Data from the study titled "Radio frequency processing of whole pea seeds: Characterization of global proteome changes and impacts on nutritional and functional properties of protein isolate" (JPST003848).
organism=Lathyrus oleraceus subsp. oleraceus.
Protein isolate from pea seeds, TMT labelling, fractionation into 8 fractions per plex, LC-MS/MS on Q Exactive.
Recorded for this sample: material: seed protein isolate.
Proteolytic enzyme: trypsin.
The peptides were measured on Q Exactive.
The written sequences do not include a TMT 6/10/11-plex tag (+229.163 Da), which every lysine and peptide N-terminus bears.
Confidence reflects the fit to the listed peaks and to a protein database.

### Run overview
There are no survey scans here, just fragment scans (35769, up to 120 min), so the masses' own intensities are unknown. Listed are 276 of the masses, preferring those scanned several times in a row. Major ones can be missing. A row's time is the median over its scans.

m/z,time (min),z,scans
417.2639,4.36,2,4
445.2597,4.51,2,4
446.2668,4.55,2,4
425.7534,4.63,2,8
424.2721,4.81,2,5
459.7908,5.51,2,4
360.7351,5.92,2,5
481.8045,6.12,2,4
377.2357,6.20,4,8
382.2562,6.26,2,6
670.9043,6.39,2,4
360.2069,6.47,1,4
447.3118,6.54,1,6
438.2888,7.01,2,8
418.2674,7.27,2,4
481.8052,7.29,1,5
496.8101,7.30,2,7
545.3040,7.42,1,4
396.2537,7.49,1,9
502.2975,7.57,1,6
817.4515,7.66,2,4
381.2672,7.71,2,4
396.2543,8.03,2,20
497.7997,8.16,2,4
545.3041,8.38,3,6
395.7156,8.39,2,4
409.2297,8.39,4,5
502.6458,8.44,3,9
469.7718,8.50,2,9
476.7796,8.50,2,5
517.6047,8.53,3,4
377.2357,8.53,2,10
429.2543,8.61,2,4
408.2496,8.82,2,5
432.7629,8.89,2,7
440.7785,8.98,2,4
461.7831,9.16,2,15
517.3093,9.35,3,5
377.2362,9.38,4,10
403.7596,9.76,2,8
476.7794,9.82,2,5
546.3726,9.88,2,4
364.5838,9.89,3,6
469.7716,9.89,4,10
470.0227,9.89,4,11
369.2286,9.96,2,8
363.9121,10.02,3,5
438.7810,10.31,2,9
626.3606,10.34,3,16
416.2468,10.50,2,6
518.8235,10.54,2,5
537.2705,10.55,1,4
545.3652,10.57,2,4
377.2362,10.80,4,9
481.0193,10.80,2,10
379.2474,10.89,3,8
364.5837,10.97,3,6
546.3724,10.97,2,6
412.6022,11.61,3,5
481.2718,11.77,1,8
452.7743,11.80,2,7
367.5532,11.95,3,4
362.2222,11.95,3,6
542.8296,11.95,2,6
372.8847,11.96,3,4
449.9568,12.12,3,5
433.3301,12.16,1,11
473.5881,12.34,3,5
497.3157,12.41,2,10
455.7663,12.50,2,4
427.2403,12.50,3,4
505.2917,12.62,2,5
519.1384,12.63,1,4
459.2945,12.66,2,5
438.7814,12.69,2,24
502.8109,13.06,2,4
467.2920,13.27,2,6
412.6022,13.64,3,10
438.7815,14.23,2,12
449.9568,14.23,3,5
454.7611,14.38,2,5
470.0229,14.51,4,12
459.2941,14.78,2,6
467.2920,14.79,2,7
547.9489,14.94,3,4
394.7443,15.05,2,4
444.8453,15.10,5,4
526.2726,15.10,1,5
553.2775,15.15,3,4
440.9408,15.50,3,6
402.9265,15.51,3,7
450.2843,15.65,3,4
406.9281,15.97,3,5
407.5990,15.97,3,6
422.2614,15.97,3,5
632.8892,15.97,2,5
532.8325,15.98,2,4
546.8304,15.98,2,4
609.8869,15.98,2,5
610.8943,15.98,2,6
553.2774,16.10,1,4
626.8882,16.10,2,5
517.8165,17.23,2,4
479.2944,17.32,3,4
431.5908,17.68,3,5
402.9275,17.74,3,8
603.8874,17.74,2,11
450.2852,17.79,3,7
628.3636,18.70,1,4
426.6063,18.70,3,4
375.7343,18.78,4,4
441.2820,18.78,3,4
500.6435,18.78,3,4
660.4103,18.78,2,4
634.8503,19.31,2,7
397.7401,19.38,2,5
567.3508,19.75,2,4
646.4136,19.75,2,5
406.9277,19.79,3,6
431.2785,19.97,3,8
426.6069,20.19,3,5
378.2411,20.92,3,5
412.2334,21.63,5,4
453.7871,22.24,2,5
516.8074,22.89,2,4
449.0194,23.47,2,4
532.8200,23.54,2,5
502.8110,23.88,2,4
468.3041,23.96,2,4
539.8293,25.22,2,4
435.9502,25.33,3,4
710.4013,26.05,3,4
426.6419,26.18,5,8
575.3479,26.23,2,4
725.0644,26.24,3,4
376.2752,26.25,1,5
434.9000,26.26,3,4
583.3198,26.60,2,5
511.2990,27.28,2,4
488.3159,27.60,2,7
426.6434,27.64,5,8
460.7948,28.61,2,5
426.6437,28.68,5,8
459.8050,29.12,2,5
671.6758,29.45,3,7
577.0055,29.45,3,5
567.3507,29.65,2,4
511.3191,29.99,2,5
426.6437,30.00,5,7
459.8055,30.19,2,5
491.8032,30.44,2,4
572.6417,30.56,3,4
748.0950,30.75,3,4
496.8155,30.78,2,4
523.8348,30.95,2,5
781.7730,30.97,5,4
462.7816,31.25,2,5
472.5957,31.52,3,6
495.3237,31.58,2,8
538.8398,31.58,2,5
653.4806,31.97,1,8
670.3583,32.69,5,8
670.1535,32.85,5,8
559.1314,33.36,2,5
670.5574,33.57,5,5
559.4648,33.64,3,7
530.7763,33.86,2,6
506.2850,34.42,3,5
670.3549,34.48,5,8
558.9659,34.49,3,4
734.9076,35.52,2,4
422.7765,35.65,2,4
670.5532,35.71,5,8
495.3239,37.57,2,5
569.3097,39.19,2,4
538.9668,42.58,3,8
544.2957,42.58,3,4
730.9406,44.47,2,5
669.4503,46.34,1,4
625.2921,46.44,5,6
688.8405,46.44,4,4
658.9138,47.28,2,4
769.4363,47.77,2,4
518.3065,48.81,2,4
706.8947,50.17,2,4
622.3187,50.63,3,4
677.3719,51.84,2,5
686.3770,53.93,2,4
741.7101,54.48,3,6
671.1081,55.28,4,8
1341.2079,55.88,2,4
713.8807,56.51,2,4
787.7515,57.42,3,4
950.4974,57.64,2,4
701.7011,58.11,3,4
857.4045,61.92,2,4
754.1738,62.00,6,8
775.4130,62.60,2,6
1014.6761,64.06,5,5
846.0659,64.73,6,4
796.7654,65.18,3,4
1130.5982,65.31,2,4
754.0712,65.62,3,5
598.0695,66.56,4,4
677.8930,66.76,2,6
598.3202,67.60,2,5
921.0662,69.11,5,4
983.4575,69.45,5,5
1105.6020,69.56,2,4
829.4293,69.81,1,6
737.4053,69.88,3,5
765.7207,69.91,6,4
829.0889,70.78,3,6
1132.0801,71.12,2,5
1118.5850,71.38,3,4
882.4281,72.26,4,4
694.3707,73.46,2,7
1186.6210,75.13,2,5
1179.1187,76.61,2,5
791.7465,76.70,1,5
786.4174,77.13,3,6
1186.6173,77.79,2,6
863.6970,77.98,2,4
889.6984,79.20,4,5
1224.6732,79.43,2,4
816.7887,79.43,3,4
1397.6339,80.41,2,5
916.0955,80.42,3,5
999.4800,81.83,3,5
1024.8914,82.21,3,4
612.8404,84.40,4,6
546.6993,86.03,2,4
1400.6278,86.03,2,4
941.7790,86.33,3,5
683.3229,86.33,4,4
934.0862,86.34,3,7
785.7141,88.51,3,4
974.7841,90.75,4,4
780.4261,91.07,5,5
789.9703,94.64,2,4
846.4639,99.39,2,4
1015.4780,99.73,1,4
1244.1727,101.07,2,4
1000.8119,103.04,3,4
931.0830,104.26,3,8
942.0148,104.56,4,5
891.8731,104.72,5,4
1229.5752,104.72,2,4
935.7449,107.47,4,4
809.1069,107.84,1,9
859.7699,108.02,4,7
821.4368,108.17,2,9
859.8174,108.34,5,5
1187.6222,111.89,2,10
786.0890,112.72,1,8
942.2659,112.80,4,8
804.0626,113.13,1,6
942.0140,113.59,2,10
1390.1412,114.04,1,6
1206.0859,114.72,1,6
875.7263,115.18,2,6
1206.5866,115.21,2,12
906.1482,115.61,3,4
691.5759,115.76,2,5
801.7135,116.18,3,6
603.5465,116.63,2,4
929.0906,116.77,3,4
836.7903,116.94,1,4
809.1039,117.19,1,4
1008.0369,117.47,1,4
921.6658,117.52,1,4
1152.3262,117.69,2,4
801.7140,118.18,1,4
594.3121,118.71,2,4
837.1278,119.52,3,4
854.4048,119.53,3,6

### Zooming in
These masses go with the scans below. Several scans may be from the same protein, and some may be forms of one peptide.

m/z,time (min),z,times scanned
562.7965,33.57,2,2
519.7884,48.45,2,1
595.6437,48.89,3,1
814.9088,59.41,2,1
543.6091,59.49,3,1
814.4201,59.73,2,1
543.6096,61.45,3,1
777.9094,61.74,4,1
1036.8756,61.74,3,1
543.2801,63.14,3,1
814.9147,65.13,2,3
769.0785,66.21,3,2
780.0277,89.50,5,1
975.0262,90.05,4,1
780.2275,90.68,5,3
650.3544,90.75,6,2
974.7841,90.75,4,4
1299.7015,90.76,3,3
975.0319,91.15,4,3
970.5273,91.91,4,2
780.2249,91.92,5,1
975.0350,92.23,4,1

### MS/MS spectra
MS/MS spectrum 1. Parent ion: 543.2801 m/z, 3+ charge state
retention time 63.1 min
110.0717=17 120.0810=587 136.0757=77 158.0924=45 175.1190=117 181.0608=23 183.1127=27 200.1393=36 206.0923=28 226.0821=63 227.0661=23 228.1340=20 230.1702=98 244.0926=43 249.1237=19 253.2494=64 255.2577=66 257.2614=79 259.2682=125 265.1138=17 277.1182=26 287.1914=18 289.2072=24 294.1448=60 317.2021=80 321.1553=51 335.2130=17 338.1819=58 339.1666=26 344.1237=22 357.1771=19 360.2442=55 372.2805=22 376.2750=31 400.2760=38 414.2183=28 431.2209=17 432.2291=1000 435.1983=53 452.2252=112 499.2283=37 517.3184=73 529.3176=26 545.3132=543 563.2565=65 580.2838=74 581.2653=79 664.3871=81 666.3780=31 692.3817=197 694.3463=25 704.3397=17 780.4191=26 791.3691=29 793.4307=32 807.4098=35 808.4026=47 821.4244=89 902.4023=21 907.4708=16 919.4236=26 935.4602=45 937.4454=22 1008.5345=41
Putative IDs:
* SDLFENLQNYR	firm, 99%
Ions assigned:
mz,ion
120.0810,imm(F)
136.0757,imm(Y)
158.0924,y1-NH3
175.1190,y1
200.1393,int(NL-CO)
226.0821,int(EN-H2O)
228.1340,int(NL)
230.1702,tag ion
244.0926,int(EN)
249.1237,int(FE-CO)
277.1182,int(FE)
289.2072,a1
317.2021,b1
321.1553,y2-NH3
338.1819,y2
339.1666,int(ENL-H2O)
357.1771,int(ENL)
414.2183,b2-H2O
432.2291,b2
435.1983,y3-NH3
452.2252,y3
517.3184,a3
545.3132,b3
563.2565,y4-NH3
580.2838,y4
664.3871,a4
692.3817,b4
793.4307,a5
807.4098,y6
821.4244,b5
907.4708,a6
919.4236,y7-NH3
935.4602,b6

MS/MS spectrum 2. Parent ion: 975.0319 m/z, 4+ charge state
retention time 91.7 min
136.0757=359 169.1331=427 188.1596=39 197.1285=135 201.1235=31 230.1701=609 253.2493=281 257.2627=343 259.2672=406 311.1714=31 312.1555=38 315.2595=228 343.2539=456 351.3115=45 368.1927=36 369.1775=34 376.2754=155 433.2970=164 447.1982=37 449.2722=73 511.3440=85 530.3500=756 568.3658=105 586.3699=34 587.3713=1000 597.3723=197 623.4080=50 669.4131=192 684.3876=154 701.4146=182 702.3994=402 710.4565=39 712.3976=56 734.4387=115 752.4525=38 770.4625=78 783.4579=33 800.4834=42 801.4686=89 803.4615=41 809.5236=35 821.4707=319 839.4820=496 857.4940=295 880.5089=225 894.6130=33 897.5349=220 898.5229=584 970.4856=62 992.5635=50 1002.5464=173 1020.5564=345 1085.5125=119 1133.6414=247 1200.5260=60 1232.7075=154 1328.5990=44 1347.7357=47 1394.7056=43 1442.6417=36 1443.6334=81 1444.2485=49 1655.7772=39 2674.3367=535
Putative IDs:
* LPAGTTSYLVN[Deamidated]QDDEEDLRLVDLVIPVNGPGK	good, 90%
Ions assigned:
mz,ion
136.0757,imm(Y)
169.1331,int(PV-CO)
197.1285,int(PV)
230.1701,tag ion
311.1714,int(PVN)
315.2595,a1
343.2539,b1
368.1927,int(PVNG)
376.2754,y1
433.2970,y2
449.2722,y7²⁺
511.3440,b3
530.3500,y3
568.3658,b4
587.3713,y4
669.4131,b5
684.3876,y5-NH3
701.4146,y5
752.4525,b6-H2O
770.4625,b6
783.4579,y6-NH3
800.4834,y6
839.4820,b7-H2O
857.4940,b7
880.5089,y7-NH3
897.5349,y7
992.5635,a8
1002.5464,b8-H2O
1020.5564,b8
1133.6414,b9
1232.7075,b10
1347.7357,b11
1394.7056,b23²⁺
1444.2485,b24²⁺

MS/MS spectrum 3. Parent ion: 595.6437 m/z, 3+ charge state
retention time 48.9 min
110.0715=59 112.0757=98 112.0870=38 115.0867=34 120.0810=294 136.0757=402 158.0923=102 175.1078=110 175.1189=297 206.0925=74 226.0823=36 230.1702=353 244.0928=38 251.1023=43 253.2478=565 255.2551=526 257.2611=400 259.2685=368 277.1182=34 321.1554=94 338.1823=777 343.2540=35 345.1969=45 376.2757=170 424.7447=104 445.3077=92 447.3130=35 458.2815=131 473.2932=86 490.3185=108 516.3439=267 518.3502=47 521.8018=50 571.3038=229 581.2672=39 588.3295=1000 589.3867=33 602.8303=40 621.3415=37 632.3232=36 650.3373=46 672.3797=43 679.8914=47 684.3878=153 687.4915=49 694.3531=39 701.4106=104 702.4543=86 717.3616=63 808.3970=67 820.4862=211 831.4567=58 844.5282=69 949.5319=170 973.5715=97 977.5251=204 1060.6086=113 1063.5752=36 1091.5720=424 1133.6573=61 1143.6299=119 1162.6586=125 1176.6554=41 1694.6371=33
Putative IDs:
* RSDLFENLQN[Deamidated]YR	good, 95%
Ions assigned:
mz,ion
112.0870,imm(R-NH3)
120.0810,imm(F)
136.0757,imm(Y)
158.0923,y1-NH3
175.1189,y1
226.0823,int(EN-H2O)
230.1702,tag ion
244.0928,int(EN)
277.1182,int(FE)
321.1554,y2-NH3
338.1823,y2
424.7447,b5²⁺
445.3077,a2
571.3038,b3-NH3
581.2672,y4
588.3295,b3
602.8303,b8²⁺
684.3878,b4-NH3
694.3531,y5
701.4106,b4
808.3970,y6
831.4567,b5-NH3
949.5319,a6
977.5251,b6
1063.5752,a7
1091.5720,b7

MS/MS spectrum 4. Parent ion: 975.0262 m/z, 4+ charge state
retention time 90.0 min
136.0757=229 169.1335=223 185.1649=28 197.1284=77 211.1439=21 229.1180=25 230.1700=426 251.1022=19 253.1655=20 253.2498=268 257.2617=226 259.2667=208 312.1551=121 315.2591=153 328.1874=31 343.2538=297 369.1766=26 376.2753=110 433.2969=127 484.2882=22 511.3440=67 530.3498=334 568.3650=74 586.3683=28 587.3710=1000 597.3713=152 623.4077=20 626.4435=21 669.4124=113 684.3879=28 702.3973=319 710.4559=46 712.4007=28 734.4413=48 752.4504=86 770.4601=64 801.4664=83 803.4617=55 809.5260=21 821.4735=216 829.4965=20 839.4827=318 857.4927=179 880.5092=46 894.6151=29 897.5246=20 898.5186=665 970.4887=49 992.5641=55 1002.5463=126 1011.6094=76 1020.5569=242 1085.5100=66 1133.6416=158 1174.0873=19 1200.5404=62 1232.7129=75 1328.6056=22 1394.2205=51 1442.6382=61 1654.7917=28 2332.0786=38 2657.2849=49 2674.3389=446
The same precursor as scan 2, but 2 min earlier. A modification may sit on another residue here, which would move the fragments between the two sites. Recurring here: scan 2's b7, b8, b9, b10, y1, y2, y3 and y4.
Putative IDs:
* LPAGTTSYLVNQDDEEDLRLVDLVIPVN[Deamidated]GPGK	firm, 99%
Ions assigned:
mz,ion
136.0757,imm(Y)
169.1335,int(PV-CO)
197.1284,int(PV)
211.1439,int(IP)
229.1180,int(DL)
230.1700,tag ion
251.1022,int(SY)
312.1551,int(PVN[Deamidated])
315.2591,a1
328.1874,int(LVD)
343.2538,b1
369.1766,int(PVN[Deamidated]G)
376.2753,y1
433.2969,y2
484.2882,int(RLVD)
511.3440,b3
530.3498,y3
568.3650,b4
587.3710,y4
669.4124,b5
702.3973,y5
752.4504,b6-H2O
770.4601,b6
801.4664,y6
829.4965,a7
839.4827,b7-H2O
857.4927,b7
898.5186,y7
992.5641,a8
1002.5463,b8-H2O
1011.6094,y8
1020.5569,b8
1133.6416,b9
1174.0873,b19²⁺
1232.7129,b10
1394.2205,b23²⁺
2674.3389,b22

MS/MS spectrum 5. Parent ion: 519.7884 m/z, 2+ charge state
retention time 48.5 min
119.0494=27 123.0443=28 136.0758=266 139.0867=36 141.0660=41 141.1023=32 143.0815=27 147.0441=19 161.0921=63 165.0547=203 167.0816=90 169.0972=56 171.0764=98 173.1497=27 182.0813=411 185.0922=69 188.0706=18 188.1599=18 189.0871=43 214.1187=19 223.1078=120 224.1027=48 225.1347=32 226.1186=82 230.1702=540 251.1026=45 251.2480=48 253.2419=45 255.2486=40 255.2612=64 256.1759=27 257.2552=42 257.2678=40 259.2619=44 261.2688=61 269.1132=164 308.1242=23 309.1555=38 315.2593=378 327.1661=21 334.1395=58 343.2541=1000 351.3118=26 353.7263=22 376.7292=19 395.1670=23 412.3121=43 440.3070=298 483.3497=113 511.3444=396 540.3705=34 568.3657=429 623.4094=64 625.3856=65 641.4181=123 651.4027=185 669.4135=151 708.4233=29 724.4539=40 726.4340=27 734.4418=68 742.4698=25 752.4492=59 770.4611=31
Putative IDs:
* IPAGTTSY	tentative, 50%
* LPAGTTSY	tentative, 50%
Ions assigned (top candidate):
mz,ion
136.0758,imm(Y)
141.1023,int(PA-CO)
161.0921,int(TS-CO)
169.0972,int(PA)
171.0764,int(TS-H2O)
182.0813,y1
189.0871,int(TS)
226.1186,int(PAG)
230.1702,tag ion
251.1026,y2-H2O
269.1132,y2
315.2593,a1
327.1661,int(PAGT)
343.2541,b1
412.3121,a2
440.3070,b2
483.3497,a3
511.3444,b3
540.3705,a4
568.3657,b4
641.4181,a5
651.4027,b5-H2O
669.4135,b5
742.4698,a6
752.4492,b6-H2O
770.4611,b6

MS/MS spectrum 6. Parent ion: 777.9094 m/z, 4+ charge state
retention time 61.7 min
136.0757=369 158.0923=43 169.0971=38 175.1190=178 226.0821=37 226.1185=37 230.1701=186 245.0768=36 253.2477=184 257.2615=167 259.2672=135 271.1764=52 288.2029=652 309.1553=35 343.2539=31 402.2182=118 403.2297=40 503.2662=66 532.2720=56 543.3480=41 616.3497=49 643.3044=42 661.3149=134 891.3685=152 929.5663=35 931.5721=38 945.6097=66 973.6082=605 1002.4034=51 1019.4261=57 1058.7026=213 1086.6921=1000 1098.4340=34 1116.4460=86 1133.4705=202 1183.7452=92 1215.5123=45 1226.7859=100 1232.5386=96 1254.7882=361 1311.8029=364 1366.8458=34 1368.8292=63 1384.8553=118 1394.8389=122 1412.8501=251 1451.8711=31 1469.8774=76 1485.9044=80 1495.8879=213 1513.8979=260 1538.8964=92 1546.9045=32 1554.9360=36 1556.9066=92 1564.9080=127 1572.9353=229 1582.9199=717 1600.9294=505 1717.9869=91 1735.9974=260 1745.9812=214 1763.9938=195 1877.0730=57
Putative IDs:
* GDTIKIPAGTTSYLVNQDDEEDLR	tentative, 50%
* GDTIKLPAGTTSYLVNQDDEEDLR	tentative, 50%
Ions assigned (top candidate):
mz,ion
136.0757,imm(Y)
158.0923,y1-NH3
169.0971,int(PA)
175.1190,y1
226.1185,int(PAG)
230.1701,tag ion
245.0768,int(DE)
271.1764,y2-NH3
288.2029,y2
402.2182,b2
403.2297,y3
503.2662,b3
532.2720,y4
616.3497,b4
643.3044,y5-H2O
661.3149,y5
891.3685,y7
945.6097,a5
973.6082,b5
1002.4034,y8-NH3
1019.4261,y8
1058.7026,a6
1086.6921,b6
1116.4460,y9-NH3
1133.4705,y9
1183.7452,b7
1215.5123,y10-NH3
1226.7859,a8
1232.5386,y10
1254.7882,b8
1311.8029,b9
1384.8553,a10
1394.8389,b10-H2O
1412.8501,b10
1485.9044,a11
1495.8879,b11-H2O
1513.8979,b11
1572.9353,a12
1582.9199,b12-H2O
1600.9294,b12
1735.9974,a13
1745.9812,b13-H2O
1763.9938,b13
1877.0730,b14

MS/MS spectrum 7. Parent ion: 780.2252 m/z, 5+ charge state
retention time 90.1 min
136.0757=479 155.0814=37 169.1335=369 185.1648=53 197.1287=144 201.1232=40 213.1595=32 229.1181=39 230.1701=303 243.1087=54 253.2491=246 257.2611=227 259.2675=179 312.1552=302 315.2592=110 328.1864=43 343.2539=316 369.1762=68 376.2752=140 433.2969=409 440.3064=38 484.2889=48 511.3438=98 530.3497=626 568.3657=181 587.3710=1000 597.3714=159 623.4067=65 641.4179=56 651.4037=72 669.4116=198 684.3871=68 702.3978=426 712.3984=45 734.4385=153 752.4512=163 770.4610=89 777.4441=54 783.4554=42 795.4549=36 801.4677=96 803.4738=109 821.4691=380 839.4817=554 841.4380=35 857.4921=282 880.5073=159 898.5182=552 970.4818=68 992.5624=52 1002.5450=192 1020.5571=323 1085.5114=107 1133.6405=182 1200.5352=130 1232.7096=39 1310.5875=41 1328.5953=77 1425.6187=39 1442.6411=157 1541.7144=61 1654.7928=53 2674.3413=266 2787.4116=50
The same neutral mass as scan 2, in a different charge state, but 2 min earlier. A modification may sit on another residue here, which would move the fragments between the two sites. The peaks in common include that scan's b7, b8, b9, b10, y1, y2, y3 and y4.
Putative IDs:
* LPAGTTSYLVNQDDEEDLRLVDLVIPVN[Deamidated]GPGK	firm, 99%
Ions assigned:
mz,ion
136.0757,imm(Y)
155.0814,int(GP)
169.1335,int(PV-CO)
185.1648,int(LV-CO)
197.1287,int(PV)
201.1232,int(DL-CO)
213.1595,int(LV)
229.1181,int(DL)
230.1701,tag ion
243.1087,int(NQ)
312.1552,int(PVN[Deamidated])
315.2592,a1
328.1864,int(LVD)
343.2539,b1
369.1762,int(PVN[Deamidated]G)
376.2752,y1
433.2969,y2
440.3064,b2
484.2889,int(RLVD)
511.3438,b3
530.3497,y3
568.3657,b4
587.3710,y4
641.4179,a5
651.4037,b5-H2O
669.4116,b5
702.3978,y5
752.4512,b6-H2O
770.4610,b6
801.4677,y6
839.4817,b7-H2O
857.4921,b7
898.5182,y7
992.5624,a8
1002.5450,b8-H2O
1020.5571,b8
1133.6405,b9
1232.7096,b10
2674.3413,b22
2787.4116,b23

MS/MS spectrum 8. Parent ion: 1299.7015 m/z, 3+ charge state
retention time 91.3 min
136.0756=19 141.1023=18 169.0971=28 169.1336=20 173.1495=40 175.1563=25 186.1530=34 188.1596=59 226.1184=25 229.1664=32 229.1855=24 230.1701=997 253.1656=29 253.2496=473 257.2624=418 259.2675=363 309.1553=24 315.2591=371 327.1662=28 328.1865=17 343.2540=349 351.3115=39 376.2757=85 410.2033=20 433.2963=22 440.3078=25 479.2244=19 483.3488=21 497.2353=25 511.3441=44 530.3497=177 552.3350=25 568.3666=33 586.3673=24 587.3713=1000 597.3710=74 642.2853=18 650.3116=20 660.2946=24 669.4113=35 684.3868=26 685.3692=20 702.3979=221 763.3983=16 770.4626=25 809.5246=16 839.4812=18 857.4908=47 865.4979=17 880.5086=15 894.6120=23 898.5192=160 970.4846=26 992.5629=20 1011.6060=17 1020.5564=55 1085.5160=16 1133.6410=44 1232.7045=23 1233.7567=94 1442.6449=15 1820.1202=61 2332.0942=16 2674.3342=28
The same neutral mass as scan 7, in a different charge state. Shared peaks include scan 7's b10, b22, y1, y2, y3, y4, y5 and y7.
Putative IDs:
* LPAGTTSYLVNQDDEEDLRLVDLVIPVN[Deamidated]GPGK	firm, 99%
Ions assigned:
mz,ion
136.0756,imm(Y)
141.1023,int(PA-CO)
169.0971,int(PA)
226.1184,int(PAG)
230.1701,tag ion
315.2591,a1
327.1662,int(PAGT)
328.1865,int(LVD)
343.2540,b1
376.2757,y1
433.2963,y2
440.3078,b2
483.3488,a3
511.3441,b3
530.3497,y3
568.3666,b4
587.3713,y4
669.4113,b5
685.3692,y5-NH3
702.3979,y5
770.4626,b6
839.4812,b7-H2O
857.4908,b7
898.5192,y7
992.5629,a8
1011.6060,y8
1020.5564,b8
1133.6410,b9
1232.7045,b10
1820.1202,y15
2674.3342,b22

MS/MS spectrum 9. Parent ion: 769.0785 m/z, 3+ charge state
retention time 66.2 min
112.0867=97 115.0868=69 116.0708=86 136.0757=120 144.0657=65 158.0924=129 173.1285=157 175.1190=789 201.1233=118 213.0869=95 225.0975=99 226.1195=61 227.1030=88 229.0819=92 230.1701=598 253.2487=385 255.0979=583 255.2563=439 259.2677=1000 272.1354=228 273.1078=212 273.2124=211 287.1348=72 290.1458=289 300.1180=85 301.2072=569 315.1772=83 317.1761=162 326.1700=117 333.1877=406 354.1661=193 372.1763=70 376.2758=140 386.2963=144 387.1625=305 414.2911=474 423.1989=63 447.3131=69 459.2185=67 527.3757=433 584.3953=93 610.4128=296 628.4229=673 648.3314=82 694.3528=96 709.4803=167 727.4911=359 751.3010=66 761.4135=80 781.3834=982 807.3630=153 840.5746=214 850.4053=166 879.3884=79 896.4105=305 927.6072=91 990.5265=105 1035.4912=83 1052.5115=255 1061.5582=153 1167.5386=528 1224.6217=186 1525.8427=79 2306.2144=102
Putative IDs:
* AILTVLSPNDRN[Deamidated]SYNLER	good, 90%
Ions assigned:
mz,ion
112.0867,imm(R-NH3)
136.0757,imm(Y)
158.0924,y1-NH3
173.1285,int(TV-CO)
175.1190,y1
201.1233,int(TV)
230.1701,tag ion
272.1354,int(DR)
273.2124,a1
287.1348,y2-NH3
301.2072,b1
386.2963,a2
387.1625,int(DRN[Deamidated])
414.2911,b2
527.3757,b3
610.4128,b4-H2O
628.4229,b4
694.3528,y5
709.4803,b5-H2O
727.4911,b5
781.3834,y6
840.5746,b6
879.3884,y7-NH3
896.4105,y7
927.6072,b7
1035.4912,y8-NH3
1052.5115,y8
1167.5386,y9

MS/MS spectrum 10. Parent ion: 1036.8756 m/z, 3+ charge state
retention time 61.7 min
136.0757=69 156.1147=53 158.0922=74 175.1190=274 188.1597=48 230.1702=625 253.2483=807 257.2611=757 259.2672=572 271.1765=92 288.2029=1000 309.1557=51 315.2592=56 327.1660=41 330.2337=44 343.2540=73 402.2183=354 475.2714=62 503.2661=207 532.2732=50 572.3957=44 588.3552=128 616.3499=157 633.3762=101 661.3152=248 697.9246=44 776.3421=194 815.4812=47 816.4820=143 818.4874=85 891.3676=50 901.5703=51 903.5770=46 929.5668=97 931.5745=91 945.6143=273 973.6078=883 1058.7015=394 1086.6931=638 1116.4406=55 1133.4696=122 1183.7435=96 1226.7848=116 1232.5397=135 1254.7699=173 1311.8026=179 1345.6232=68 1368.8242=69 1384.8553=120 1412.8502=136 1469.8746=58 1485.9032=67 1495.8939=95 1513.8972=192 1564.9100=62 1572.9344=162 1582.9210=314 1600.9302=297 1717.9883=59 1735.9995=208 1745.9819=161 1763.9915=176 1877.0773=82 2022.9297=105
Putative IDs:
* GDTIKIPAGTTSYLVNQDDEEDLR	tentative, 50%
* GDTIKLPAGTTSYLVNQDDEEDLR	tentative, 50%
Ions assigned (top candidate):
mz,ion
136.0757,imm(Y)
158.0922,y1-NH3
175.1190,y1
230.1702,tag ion
271.1765,y2-NH3
288.2029,y2
327.1660,int(PAGT)
402.2183,b2
475.2714,a3
503.2661,b3
532.2732,y4
572.3957,int(TIK)
588.3552,a4
616.3499,b4
661.3152,y5
697.9246,b10-H2O²⁺
776.3421,y6
891.3676,y7
945.6143,a5
973.6078,b5
1058.7015,a6
1086.6931,b6
1116.4406,y9-NH3
1133.4696,y9
1183.7435,b7
1232.5397,y10
1311.8026,b9
1345.6232,y11
1384.8553,a10
1412.8502,b10
1485.9032,a11
1495.8939,b11-H2O
1513.8972,b11
1572.9344,a12
1582.9210,b12-H2O
1600.9302,b12
1735.9995,a13
1745.9819,b13-H2O
1763.9915,b13
1877.0773,b14
2022.9297,y18

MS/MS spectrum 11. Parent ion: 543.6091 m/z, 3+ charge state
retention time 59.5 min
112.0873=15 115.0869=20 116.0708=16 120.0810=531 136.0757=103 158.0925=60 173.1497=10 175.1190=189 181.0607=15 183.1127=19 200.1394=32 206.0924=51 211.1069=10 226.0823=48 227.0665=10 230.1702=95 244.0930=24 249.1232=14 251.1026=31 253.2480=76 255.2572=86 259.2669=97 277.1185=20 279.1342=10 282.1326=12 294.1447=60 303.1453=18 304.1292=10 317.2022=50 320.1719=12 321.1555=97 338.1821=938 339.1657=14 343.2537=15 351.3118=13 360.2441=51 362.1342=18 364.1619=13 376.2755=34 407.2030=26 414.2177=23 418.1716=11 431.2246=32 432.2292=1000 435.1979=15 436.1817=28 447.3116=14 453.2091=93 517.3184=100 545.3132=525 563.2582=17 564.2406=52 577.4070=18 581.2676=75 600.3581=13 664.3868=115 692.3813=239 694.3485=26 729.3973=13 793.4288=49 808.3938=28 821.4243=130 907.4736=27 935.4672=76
Against scan 1, this peptide measures about 0.99 Da heavier. The peaks in common include that scan's b1, b2, b3, b4, b5, b6, y1 and y2. Moved by the same mass: that scan's y3 to 453.2091, y4 to 581.2676, y6 to 808.3938.
Putative IDs:
* SDLFENLQN[Deamidated]YR	firm, 99%
Ions assigned:
mz,ion
112.0873,imm(R-NH3)
120.0810,imm(F)
136.0757,imm(Y)
158.0925,y1-NH3
175.1190,y1
226.0823,int(EN-H2O)
230.1702,tag ion
244.0930,int(EN)
249.1232,int(FE-CO)
277.1185,int(FE)
317.2022,b1
320.1719,y2-H2O
321.1555,y2-NH3
338.1821,y2
339.1657,y5-NH3²⁺
414.2177,b2-H2O
432.2292,b2
435.1979,y3-H2O
436.1817,y3-NH3
453.2091,y3
517.3184,a3
545.3132,b3
563.2582,y4-H2O
564.2406,y4-NH3
581.2676,y4
664.3868,a4
692.3813,b4
694.3485,y5
793.4288,a5
808.3938,y6
821.4243,b5
907.4736,a6
935.4672,b6

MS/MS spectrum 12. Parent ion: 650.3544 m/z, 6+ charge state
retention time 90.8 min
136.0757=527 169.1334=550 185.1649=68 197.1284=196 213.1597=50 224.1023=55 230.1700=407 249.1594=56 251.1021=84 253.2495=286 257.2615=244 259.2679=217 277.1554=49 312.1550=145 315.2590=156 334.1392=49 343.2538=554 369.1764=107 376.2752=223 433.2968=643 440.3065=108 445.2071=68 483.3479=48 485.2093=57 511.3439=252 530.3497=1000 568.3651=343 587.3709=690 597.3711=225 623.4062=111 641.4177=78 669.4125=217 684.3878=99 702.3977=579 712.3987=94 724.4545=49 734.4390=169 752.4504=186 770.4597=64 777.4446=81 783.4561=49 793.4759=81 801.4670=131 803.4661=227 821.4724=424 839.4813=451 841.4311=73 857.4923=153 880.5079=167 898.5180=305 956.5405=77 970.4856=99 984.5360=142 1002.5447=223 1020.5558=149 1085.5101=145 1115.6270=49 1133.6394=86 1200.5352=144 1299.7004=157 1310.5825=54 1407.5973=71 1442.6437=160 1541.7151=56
Same neutral mass as scan 8, at another charge. Recurring here: that scan's b8, b9, y1, y2, y3, y4, y5 and y7.
Putative IDs:
* LPAGTTSYLVNQDDEEDLRLVDLVIPVN[Deamidated]GPGK	firm, 99%
Ions assigned:
mz,ion
136.0757,imm(Y)
169.1334,int(PV-CO)
185.1649,int(LV-CO)
197.1284,int(PV)
213.1597,int(LV)
230.1700,tag ion
249.1594,int(YL-CO)
251.1021,int(SY)
277.1554,int(YL)
312.1550,int(PVN[Deamidated])
315.2590,a1
343.2538,b1
369.1764,int(PVN[Deamidated]G)
376.2752,y1
433.2968,y2
440.3065,b2
483.3479,a3
511.3439,b3
530.3497,y3
568.3651,b4
587.3709,y4
641.4177,a5
669.4125,b5
702.3977,y5
752.4504,b6-H2O
770.4597,b6
801.4670,y6
839.4813,b7-H2O
857.4923,b7
898.5180,y7
1002.5447,b8-H2O
1020.5558,b8
1115.6270,b9-H2O
1133.6394,b9
1299.7004,prec³⁺

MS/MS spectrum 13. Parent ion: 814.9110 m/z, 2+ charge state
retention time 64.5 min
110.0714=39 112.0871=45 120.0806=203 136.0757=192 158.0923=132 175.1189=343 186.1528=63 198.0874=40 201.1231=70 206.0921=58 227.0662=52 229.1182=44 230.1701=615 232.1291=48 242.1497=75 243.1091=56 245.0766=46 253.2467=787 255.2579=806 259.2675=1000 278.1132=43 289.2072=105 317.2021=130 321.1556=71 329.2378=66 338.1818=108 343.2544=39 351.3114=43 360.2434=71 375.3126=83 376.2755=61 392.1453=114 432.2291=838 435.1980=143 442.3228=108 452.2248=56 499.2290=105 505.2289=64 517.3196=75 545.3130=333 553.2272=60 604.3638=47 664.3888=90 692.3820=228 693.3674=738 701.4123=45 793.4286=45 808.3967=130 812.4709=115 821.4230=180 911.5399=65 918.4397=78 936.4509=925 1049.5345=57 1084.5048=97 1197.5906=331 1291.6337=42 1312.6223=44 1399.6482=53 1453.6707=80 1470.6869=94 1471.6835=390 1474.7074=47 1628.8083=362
Same neutral mass as scan 11, in a different charge state, but 5 min later. A modification may sit on another residue here, which would move the fragments between the two sites. Shared peaks include scan 11's b1, b2, b3, b4, b5, y1, y2 and y6.
Putative IDs:
* SDLFEN[Deamidated]LQNYR	firm, 99%
Ions assigned:
mz,ion
112.0871,imm(R-NH3)
120.0806,imm(F)
136.0757,imm(Y)
158.0923,y1-NH3
175.1189,y1
201.1231,int(DL-CO)
227.0662,int(EN[Deamidated]-H2O)
229.1182,int(DL)
230.1701,tag ion
242.1497,int(LQ)
243.1091,int(QN)
245.0766,int(EN[Deamidated])
278.1132,int(NY)
289.2072,a1
317.2021,b1
321.1556,y2-NH3
338.1818,y2
392.1453,int(FEN[Deamidated])
432.2291,b2
435.1980,y3-NH3
452.2248,y3
505.2289,int(DLFE)
517.3196,a3
545.3130,b3
664.3888,a4
692.3820,b4
693.3674,y5
793.4286,a5
808.3967,y6
821.4230,b5
918.4397,b6-H2O
936.4509,b6
1049.5345,b7
1084.5048,y8
1197.5906,y9
1291.6337,b9
1312.6223,y10
1628.8083,prec

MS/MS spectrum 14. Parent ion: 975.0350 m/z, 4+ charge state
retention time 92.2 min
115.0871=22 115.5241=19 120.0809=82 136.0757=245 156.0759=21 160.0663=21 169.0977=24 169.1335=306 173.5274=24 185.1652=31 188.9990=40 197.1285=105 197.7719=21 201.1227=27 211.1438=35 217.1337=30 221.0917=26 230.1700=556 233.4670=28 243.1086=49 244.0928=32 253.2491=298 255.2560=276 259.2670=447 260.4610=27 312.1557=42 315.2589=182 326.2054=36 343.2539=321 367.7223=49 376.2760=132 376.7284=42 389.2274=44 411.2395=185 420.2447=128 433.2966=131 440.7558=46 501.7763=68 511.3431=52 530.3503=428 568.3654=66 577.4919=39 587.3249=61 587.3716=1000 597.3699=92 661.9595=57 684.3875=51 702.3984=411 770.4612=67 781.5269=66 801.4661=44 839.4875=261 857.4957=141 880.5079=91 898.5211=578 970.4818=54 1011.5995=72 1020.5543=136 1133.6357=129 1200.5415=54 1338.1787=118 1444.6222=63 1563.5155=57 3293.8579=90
The same precursor as scan 2. A modification may sit on another residue here, which would move the fragments between the two sites. Recurring here: scan 2's b6, b7, b8, b9, y1, y2, y3 and y4.
Putative IDs:
* LPAGTTSYLVNQDDEEDLRLVDLVIPVN[Deamidated]GPGK	good, 90%
Ions assigned:
mz,ion
136.0757,imm(Y)
169.0977,int(PA)
169.1335,int(PV-CO)
197.1285,int(PV)
211.1438,int(IP)
230.1700,tag ion
243.1086,int(NQ)
244.0928,int(QD)
312.1557,int(PVN[Deamidated])
315.2589,a1
343.2539,b1
376.2760,y1
433.2966,y2
511.3431,b3
530.3503,y3
568.3654,b4
587.3716,y4
702.3984,y5
770.4612,b6
801.4661,y6
839.4875,b7-H2O
857.4957,b7
898.5211,y7
1011.5995,y8
1020.5543,b8
1133.6357,b9

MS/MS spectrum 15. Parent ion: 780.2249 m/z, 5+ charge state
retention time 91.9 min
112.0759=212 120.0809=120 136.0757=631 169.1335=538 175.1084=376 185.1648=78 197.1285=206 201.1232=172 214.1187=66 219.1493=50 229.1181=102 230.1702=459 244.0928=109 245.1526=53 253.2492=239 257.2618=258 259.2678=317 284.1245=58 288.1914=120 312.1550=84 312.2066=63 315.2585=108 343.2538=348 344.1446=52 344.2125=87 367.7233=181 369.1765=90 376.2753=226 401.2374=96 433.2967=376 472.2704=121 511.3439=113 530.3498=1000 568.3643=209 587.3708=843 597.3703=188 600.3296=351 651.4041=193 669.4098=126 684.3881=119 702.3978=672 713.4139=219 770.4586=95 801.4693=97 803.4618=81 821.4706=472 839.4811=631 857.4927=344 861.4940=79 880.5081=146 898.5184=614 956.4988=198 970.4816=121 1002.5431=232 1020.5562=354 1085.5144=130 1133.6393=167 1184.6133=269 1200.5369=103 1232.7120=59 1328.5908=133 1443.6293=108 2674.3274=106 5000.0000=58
Same precursor as scan 7, but 2 min later. Recurring here: that scan's b22, y1, y2, y3, y4, y5, y6 and y7.
Putative IDs:
* LPAGTTSYLVNQDDEEDLRLVDLVIPVN[Deamidated]GPGK	firm, 99%
Ions assigned:
mz,ion
136.0757,imm(Y)
169.1335,int(PV-CO)
197.1285,int(PV)
201.1232,int(DL-CO)
214.1187,int(VN)
229.1181,int(DL)
230.1702,tag ion
244.0928,int(QD)
312.1550,int(PVN[Deamidated])
315.2585,a1
343.2538,b1
369.1765,int(PVN[Deamidated]G)
376.2753,y1
401.2374,y6²⁺
433.2967,y2
511.3439,b3
530.3498,y3
568.3643,b4
587.3708,y4
651.4041,b5-H2O
669.4098,b5
702.3978,y5
770.4586,b6
801.4693,y6
839.4811,b7-H2O
857.4927,b7
898.5184,y7
1002.5431,b8-H2O
1020.5562,b8
1133.6393,b9
1232.7120,b10
2674.3274,b22

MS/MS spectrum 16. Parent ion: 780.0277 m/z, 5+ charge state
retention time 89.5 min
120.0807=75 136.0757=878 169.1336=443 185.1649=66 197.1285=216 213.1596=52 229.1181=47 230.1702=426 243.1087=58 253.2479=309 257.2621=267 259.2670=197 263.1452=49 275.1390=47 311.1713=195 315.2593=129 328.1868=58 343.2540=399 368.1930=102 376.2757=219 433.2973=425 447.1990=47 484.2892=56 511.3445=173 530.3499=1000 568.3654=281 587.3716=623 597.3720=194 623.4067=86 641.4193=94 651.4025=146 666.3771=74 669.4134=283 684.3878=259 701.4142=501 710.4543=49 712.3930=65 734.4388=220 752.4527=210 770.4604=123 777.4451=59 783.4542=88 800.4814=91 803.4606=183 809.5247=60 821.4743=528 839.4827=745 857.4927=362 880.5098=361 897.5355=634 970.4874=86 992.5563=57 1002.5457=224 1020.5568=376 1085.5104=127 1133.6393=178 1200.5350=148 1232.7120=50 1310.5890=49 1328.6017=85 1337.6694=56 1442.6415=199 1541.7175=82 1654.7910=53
Against scan 4, the neutral mass is about 0.97 Da lighter. Recurring here: that scan's b7, b8, b9, b10, y1, y2, y3 and y4. Shifted by that mass: scan 4's y5 to 701.4142, y6 to 800.4814, y7 to 897.5355.
Putative IDs:
* LPAGTTSYLVNQDDEEDLRLVDLVIPVNGPGK	firm, 99%
Ions assigned:
mz,ion
136.0757,imm(Y)
169.1336,int(PV-CO)
185.1649,int(LV-CO)
197.1285,int(PV)
213.1596,int(LV)
229.1181,int(DL)
230.1702,tag ion
243.1087,int(NQ)
311.1713,int(PVN)
315.2593,a1
328.1868,int(LVD)
343.2540,b1
368.1930,int(PVNG)
376.2757,y1
433.2973,y2
484.2892,int(RLVD)
511.3445,b3
530.3499,y3
568.3654,b4
587.3716,y4
641.4193,a5
651.4025,b5-H2O
669.4134,b5
684.3878,y5-NH3
701.4142,y5
752.4527,b6-H2O
770.4604,b6
783.4542,y6-NH3
800.4814,y6
839.4827,b7-H2O
857.4927,b7
880.5098,y7-NH3
897.5355,y7
992.5563,a8
1002.5457,b8-H2O
1020.5568,b8
1133.6393,b9
1232.7120,b10
1337.6694,b22²⁺

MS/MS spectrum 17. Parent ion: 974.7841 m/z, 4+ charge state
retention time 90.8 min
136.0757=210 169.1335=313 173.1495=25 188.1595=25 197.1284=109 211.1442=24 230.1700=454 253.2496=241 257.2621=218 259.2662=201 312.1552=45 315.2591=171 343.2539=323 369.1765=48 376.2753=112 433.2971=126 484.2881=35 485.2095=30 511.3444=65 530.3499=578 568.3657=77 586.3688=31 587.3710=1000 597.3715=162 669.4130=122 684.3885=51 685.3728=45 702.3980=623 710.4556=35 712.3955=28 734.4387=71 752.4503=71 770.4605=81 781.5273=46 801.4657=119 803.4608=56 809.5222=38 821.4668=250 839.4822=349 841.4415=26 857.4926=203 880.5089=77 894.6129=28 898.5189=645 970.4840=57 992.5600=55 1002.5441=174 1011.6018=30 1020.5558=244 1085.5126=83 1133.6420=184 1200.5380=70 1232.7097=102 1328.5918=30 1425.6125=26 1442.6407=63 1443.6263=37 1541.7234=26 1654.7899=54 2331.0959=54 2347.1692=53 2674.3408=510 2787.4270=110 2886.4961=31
Same neutral mass as scan 16, in a different charge state. Recurring here: that scan's b7, b8, b9, b10, y1, y2, y3 and y4.
Putative IDs:
* LPAGTTSYLVNQDDEEDLRLVDLVIPVNGPGK	firm, 99%
Ions assigned:
mz,ion
136.0757,imm(Y)
169.1335,int(PV-CO)
197.1284,int(PV)
211.1442,int(IP)
230.1700,tag ion
315.2591,a1
343.2539,b1
376.2753,y1
433.2971,y2
484.2881,int(RLVD)
511.3444,b3
530.3499,y3
568.3657,b4
587.3710,y4
669.4130,b5
684.3885,y5-NH3
752.4503,b6-H2O
770.4605,b6
839.4822,b7-H2O
857.4926,b7
880.5089,y7-NH3
992.5600,a8
1002.5441,b8-H2O
1020.5558,b8
1133.6420,b9
1232.7097,b10
2347.1692,b19
2674.3408,b22
2787.4270,b23
2886.4961,b24

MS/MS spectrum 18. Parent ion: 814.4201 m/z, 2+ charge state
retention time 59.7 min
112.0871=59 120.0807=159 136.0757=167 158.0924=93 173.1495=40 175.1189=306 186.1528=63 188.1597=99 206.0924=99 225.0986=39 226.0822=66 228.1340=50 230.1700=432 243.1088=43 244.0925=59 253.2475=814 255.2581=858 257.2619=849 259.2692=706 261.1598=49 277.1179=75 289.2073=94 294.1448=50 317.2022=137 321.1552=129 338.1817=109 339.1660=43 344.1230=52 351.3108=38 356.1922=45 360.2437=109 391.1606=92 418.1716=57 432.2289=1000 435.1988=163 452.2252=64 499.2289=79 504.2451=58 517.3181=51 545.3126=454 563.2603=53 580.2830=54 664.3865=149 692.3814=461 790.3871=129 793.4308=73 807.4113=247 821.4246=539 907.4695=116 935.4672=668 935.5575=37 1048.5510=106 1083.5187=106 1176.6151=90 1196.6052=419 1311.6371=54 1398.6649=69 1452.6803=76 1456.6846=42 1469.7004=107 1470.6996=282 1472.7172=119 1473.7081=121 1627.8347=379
The same neutral mass as scan 1, at another charge, but 3 min earlier. Recurring here: that scan's b4, b5, b6, y1, y2, y3, y4 and y6.
Putative IDs:
* SDLFENLQNYR	firm, 99%
Ions assigned:
mz,ion
112.0871,imm(R-NH3)
120.0807,imm(F)
136.0757,imm(Y)
158.0924,y1-NH3
175.1189,y1
226.0822,int(EN-H2O)
228.1340,int(NL)
230.1700,tag ion
243.1088,int(QN)
244.0925,int(EN)
261.1598,int(LF)
277.1179,int(FE)
289.2073,a1
317.2022,b1
321.1552,y2-NH3
338.1817,y2
356.1922,int(NLQ)
391.1606,int(FEN)
432.2289,b2
435.1988,y3-NH3
452.2252,y3
504.2451,int(LFEN)
517.3181,a3
545.3126,b3
563.2603,y4-NH3
580.2830,y4
664.3865,a4
692.3814,b4
790.3871,y6-NH3
793.4308,a5
807.4113,y6
821.4246,b5
907.4695,a6
935.4672,b6
1048.5510,b7
1083.5187,y8
1176.6151,b8
1196.6052,y9
1311.6371,y10
1627.8347,prec

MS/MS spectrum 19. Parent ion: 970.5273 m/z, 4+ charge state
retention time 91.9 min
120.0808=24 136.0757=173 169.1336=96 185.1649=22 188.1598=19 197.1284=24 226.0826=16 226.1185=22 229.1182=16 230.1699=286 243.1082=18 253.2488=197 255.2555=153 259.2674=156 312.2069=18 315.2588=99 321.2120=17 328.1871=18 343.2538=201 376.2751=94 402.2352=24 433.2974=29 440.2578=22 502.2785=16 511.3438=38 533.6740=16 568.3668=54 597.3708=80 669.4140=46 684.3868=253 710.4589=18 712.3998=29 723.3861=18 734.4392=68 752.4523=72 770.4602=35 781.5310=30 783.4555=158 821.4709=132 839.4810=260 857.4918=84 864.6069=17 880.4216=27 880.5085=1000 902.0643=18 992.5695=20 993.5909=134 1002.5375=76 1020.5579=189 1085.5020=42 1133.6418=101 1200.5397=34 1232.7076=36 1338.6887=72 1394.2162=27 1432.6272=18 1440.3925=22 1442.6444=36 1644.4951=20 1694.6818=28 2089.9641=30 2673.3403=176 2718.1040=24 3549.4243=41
Against scan 16, the neutral mass is about 17.02 Da lighter. Shared peaks include scan 16's b5, b6, b7, b8, b9, b10, y1 and y2. Shifted by that mass: that scan's y5 to 684.3868, y6 to 783.4555, y7 to 880.5085.
Putative IDs:
* LPAGTTSYLVNQDDEEDLRLVDLVIPVN[Ammonia-loss]GPGK	fair, 70%
Ions assigned:
mz,ion
136.0757,imm(Y)
169.1336,int(PV-CO)
197.1284,int(PV)
226.1185,int(PAG)
229.1182,int(DL)
230.1699,tag ion
243.1082,int(NQ)
315.2588,a1
328.1871,int(LVD)
343.2538,b1
376.2751,y1
433.2974,y2
511.3438,b3
568.3668,b4
669.4140,b5
684.3868,y5
752.4523,b6-H2O
770.4602,b6
783.4555,y6
839.4810,b7-H2O
857.4918,b7
880.5085,y7
993.5909,y8
1002.5375,b8-H2O
1020.5579,b8
1133.6418,b9
1232.7076,b10
1394.2162,b23²⁺

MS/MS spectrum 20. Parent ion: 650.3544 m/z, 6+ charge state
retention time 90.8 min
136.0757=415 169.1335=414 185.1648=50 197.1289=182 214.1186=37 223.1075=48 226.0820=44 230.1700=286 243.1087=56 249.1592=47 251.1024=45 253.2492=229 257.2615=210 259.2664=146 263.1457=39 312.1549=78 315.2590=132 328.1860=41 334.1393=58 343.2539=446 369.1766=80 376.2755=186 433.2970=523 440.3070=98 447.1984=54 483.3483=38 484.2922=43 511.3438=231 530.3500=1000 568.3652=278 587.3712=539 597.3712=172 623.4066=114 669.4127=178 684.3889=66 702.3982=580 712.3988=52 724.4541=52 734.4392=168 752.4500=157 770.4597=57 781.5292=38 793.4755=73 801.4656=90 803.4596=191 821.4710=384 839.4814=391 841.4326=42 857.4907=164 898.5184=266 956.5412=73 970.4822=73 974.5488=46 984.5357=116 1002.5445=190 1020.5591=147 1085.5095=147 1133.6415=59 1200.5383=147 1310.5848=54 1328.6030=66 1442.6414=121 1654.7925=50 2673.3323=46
The same precursor as scan 12 and at about the same time. Recurring here: that scan's b9, y1, y2, y3, y4, y5, y6 and y7.
Putative IDs:
* LPAGTTSYLVNQDDEEDLRLVDLVIPVN[Deamidated]GPGK	firm, 99%
Ions assigned:
mz,ion
136.0757,imm(Y)
169.1335,int(PV-CO)
197.1289,int(PV)
214.1186,int(VN)
223.1075,int(SY-CO)
230.1700,tag ion
243.1087,int(NQ)
251.1024,int(SY)
312.1549,int(PVN[Deamidated])
315.2590,a1
328.1860,int(LVD)
343.2539,b1
369.1766,int(PVN[Deamidated]G)
376.2755,y1
433.2970,y2
440.3070,b2
483.3483,a3
511.3438,b3
530.3500,y3
568.3652,b4
587.3712,y4
669.4127,b5
702.3982,y5
752.4500,b6-H2O
770.4597,b6
801.4656,y6
839.4814,b7-H2O
857.4907,b7
898.5184,y7
1002.5445,b8-H2O
1020.5591,b8
1133.6415,b9

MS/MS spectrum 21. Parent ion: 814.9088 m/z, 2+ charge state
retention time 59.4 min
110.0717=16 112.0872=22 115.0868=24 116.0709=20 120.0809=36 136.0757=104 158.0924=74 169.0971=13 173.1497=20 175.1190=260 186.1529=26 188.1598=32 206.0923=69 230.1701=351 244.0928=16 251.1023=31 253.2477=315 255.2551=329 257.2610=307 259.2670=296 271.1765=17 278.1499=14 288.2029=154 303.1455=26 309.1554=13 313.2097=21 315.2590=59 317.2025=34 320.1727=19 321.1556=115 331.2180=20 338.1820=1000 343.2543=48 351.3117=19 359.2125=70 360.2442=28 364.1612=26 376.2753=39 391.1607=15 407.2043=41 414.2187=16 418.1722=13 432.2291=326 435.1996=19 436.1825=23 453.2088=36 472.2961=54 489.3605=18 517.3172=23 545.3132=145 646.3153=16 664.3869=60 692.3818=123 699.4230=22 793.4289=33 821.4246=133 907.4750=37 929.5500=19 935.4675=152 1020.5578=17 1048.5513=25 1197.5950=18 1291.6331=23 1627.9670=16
Same neutral mass as scan 11, in a different charge state and at about the same time. Shared peaks include scan 11's b2, b3, b4, b5, b6, y1, y2 and y3.
Putative IDs:
* SDLFENLQN[Deamidated]YR	firm, 99%
Ions assigned:
mz,ion
112.0872,imm(R-NH3)
120.0809,imm(F)
136.0757,imm(Y)
158.0924,y1-NH3
175.1190,y1
230.1701,tag ion
244.0928,int(EN)
317.2025,b1
320.1727,y2-H2O
321.1556,y2-NH3
338.1820,y2
391.1607,int(FEN)
414.2187,b2-H2O
432.2291,b2
435.1996,y3-H2O
436.1825,y3-NH3
453.2088,y3
517.3172,a3
545.3132,b3
664.3869,a4
692.3818,b4
793.4289,a5
821.4246,b5
907.4750,a6
935.4675,b6
1020.5578,a7
1048.5513,b7
1197.5950,y9
1291.6331,b9

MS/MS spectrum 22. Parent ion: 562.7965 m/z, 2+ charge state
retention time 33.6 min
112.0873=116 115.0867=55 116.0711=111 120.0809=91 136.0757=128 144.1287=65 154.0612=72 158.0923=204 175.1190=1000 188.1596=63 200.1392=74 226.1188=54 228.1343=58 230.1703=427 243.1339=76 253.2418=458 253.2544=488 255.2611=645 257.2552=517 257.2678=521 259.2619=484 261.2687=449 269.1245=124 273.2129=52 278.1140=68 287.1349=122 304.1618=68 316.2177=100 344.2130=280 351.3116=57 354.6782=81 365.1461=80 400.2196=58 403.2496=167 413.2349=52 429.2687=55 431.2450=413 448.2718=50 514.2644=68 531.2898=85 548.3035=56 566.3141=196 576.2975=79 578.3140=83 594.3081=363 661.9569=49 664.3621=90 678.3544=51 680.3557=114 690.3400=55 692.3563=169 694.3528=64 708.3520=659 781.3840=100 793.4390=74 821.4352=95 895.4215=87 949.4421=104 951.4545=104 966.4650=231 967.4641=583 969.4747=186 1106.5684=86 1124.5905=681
Against scan 9, the neutral mass is about 1180.64 Da lighter. The peaks in common include that scan's y1, y5 and y6.
Putative IDs:
* NSYNLER	firm, 99%
Ions assigned:
mz,ion
112.0873,imm(R-NH3)
136.0757,imm(Y)
158.0923,y1-NH3
175.1190,y1
230.1703,tag ion
287.1349,y2-NH3
304.1618,y2
316.2177,a1
344.2130,b1
365.1461,int(SYN)
400.2196,y3-NH3
403.2496,a2
413.2349,b2-H2O
431.2450,b2
514.2644,y4-NH3
531.2898,y4
566.3141,a3
576.2975,b3-H2O
594.3081,b3
680.3557,a4
690.3400,b4-H2O
694.3528,y5
708.3520,b4
781.3840,y6
793.4390,a5
821.4352,b5
1124.5905,prec

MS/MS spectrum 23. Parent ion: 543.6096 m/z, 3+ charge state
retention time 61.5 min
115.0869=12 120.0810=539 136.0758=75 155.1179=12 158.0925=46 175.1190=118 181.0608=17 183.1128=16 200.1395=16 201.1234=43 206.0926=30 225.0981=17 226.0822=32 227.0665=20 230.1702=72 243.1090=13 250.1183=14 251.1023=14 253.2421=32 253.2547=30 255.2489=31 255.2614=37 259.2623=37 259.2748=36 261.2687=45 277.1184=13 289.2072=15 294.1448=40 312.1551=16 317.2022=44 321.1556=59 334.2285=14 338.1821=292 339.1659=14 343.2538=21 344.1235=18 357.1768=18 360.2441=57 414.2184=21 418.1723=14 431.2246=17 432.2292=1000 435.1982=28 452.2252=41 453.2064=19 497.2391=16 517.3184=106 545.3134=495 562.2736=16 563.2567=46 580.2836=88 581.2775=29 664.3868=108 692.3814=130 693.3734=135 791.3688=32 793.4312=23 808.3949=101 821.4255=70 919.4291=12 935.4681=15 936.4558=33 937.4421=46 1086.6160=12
Same neutral mass as scan 13, in a different charge state, but 3 min earlier. Recurring here: scan 13's b4, b5, b6, y1, y2, y3, y5 and y6.
Putative IDs:
* SDLFEN[Deamidated]LQNYR	firm, 99%
Ions assigned:
mz,ion
120.0810,imm(F)
136.0758,imm(Y)
158.0925,y1-NH3
175.1190,y1
230.1702,tag ion
243.1090,int(QN)
277.1184,int(FE)
289.2072,a1
317.2022,b1
321.1556,y2-NH3
338.1821,y2
357.1768,int(N[Deamidated]LQ)
414.2184,b2-H2O
432.2292,b2
435.1982,y3-NH3
452.2252,y3
517.3184,a3
545.3134,b3
562.2736,y4-H2O
563.2567,y4-NH3
580.2836,y4
664.3868,a4
692.3814,b4
693.3734,y5
791.3688,y6-NH3
793.4312,a5
808.3949,y6
821.4255,b5
919.4291,b6-NH3
936.4558,b6
937.4421,y7

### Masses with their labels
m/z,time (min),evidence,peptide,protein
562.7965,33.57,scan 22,NSYNLER,cvc (or a close relative)
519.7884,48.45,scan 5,IPAGTTSY (I or L uncertain),cvc (or a close relative)
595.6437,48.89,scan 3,RSDLFENLQN[Deamidated]YR,cvc (or a close relative)
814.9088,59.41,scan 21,SDLFENLQN[Deamidated]YR,cvc (or a close relative)
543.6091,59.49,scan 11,SDLFENLQN[Deamidated]YR,cvc (or a close relative)
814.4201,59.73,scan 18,SDLFENLQNYR,cvc (or a close relative)
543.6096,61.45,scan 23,SDLFEN[Deamidated]LQNYR,cvc (or a close relative)
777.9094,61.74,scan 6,GDTIKIPAGTTSYLVNQDDEEDLR (I or L uncertain),cvc (or a close relative)
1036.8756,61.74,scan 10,GDTIKIPAGTTSYLVNQDDEEDLR (I or L uncertain),cvc (or a close relative)
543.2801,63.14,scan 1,SDLFENLQNYR,cvc (or a close relative)
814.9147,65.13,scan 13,SDLFEN[Deamidated]LQNYR,cvc (or a close relative)
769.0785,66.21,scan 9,AILTVLSPNDRN[Deamidated]SYNLER,cvc (or a close relative)
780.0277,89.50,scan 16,LPAGTTSYLVNQDDEEDLRLVDLVIPVNGPGK,cvc
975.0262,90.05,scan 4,LPAGTTSYLVNQDDEEDLRLVDLVIPVN[Deamidated]GPGK,cvc
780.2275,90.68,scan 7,LPAGTTSYLVNQDDEEDLRLVDLVIPVN[Deamidated]GPGK,cvc
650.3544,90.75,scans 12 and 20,LPAGTTSYLVNQDDEEDLRLVDLVIPVN[Deamidated]GPGK,cvc
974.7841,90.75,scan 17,LPAGTTSYLVNQDDEEDLRLVDLVIPVNGPGK,cvc
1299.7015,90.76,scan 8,LPAGTTSYLVNQDDEEDLRLVDLVIPVN[Deamidated]GPGK,cvc
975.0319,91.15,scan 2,LPAGTTSYLVN[Deamidated]QDDEEDLRLVDLVIPVNGPGK,cvc
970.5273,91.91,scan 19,LPAGTTSYLVNQDDEEDLRLVDLVIPVN[Ammonia-loss]GPGK (uncertain),"cvc, if the peptide is right"
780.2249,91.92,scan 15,LPAGTTSYLVNQDDEEDLRLVDLVIPVN[Deamidated]GPGK,cvc
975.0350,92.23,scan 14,LPAGTTSYLVNQDDEEDLRLVDLVIPVN[Deamidated]GPGK,cvc

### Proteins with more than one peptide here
- Scans 1, 2, 3, 4, 5, 6, 7, 8, 9, 10, 11, 12, 13, 14, 15, 16, 17, 18, 20, 21, 22 and 23: 7 peptides of Convicilin (cvc, Q9M3X6). These scans cover residues 230-241 and 271-325 of its 613 residues. 6 of the peptides could also come from a close relative. Scan 19 may belong here too.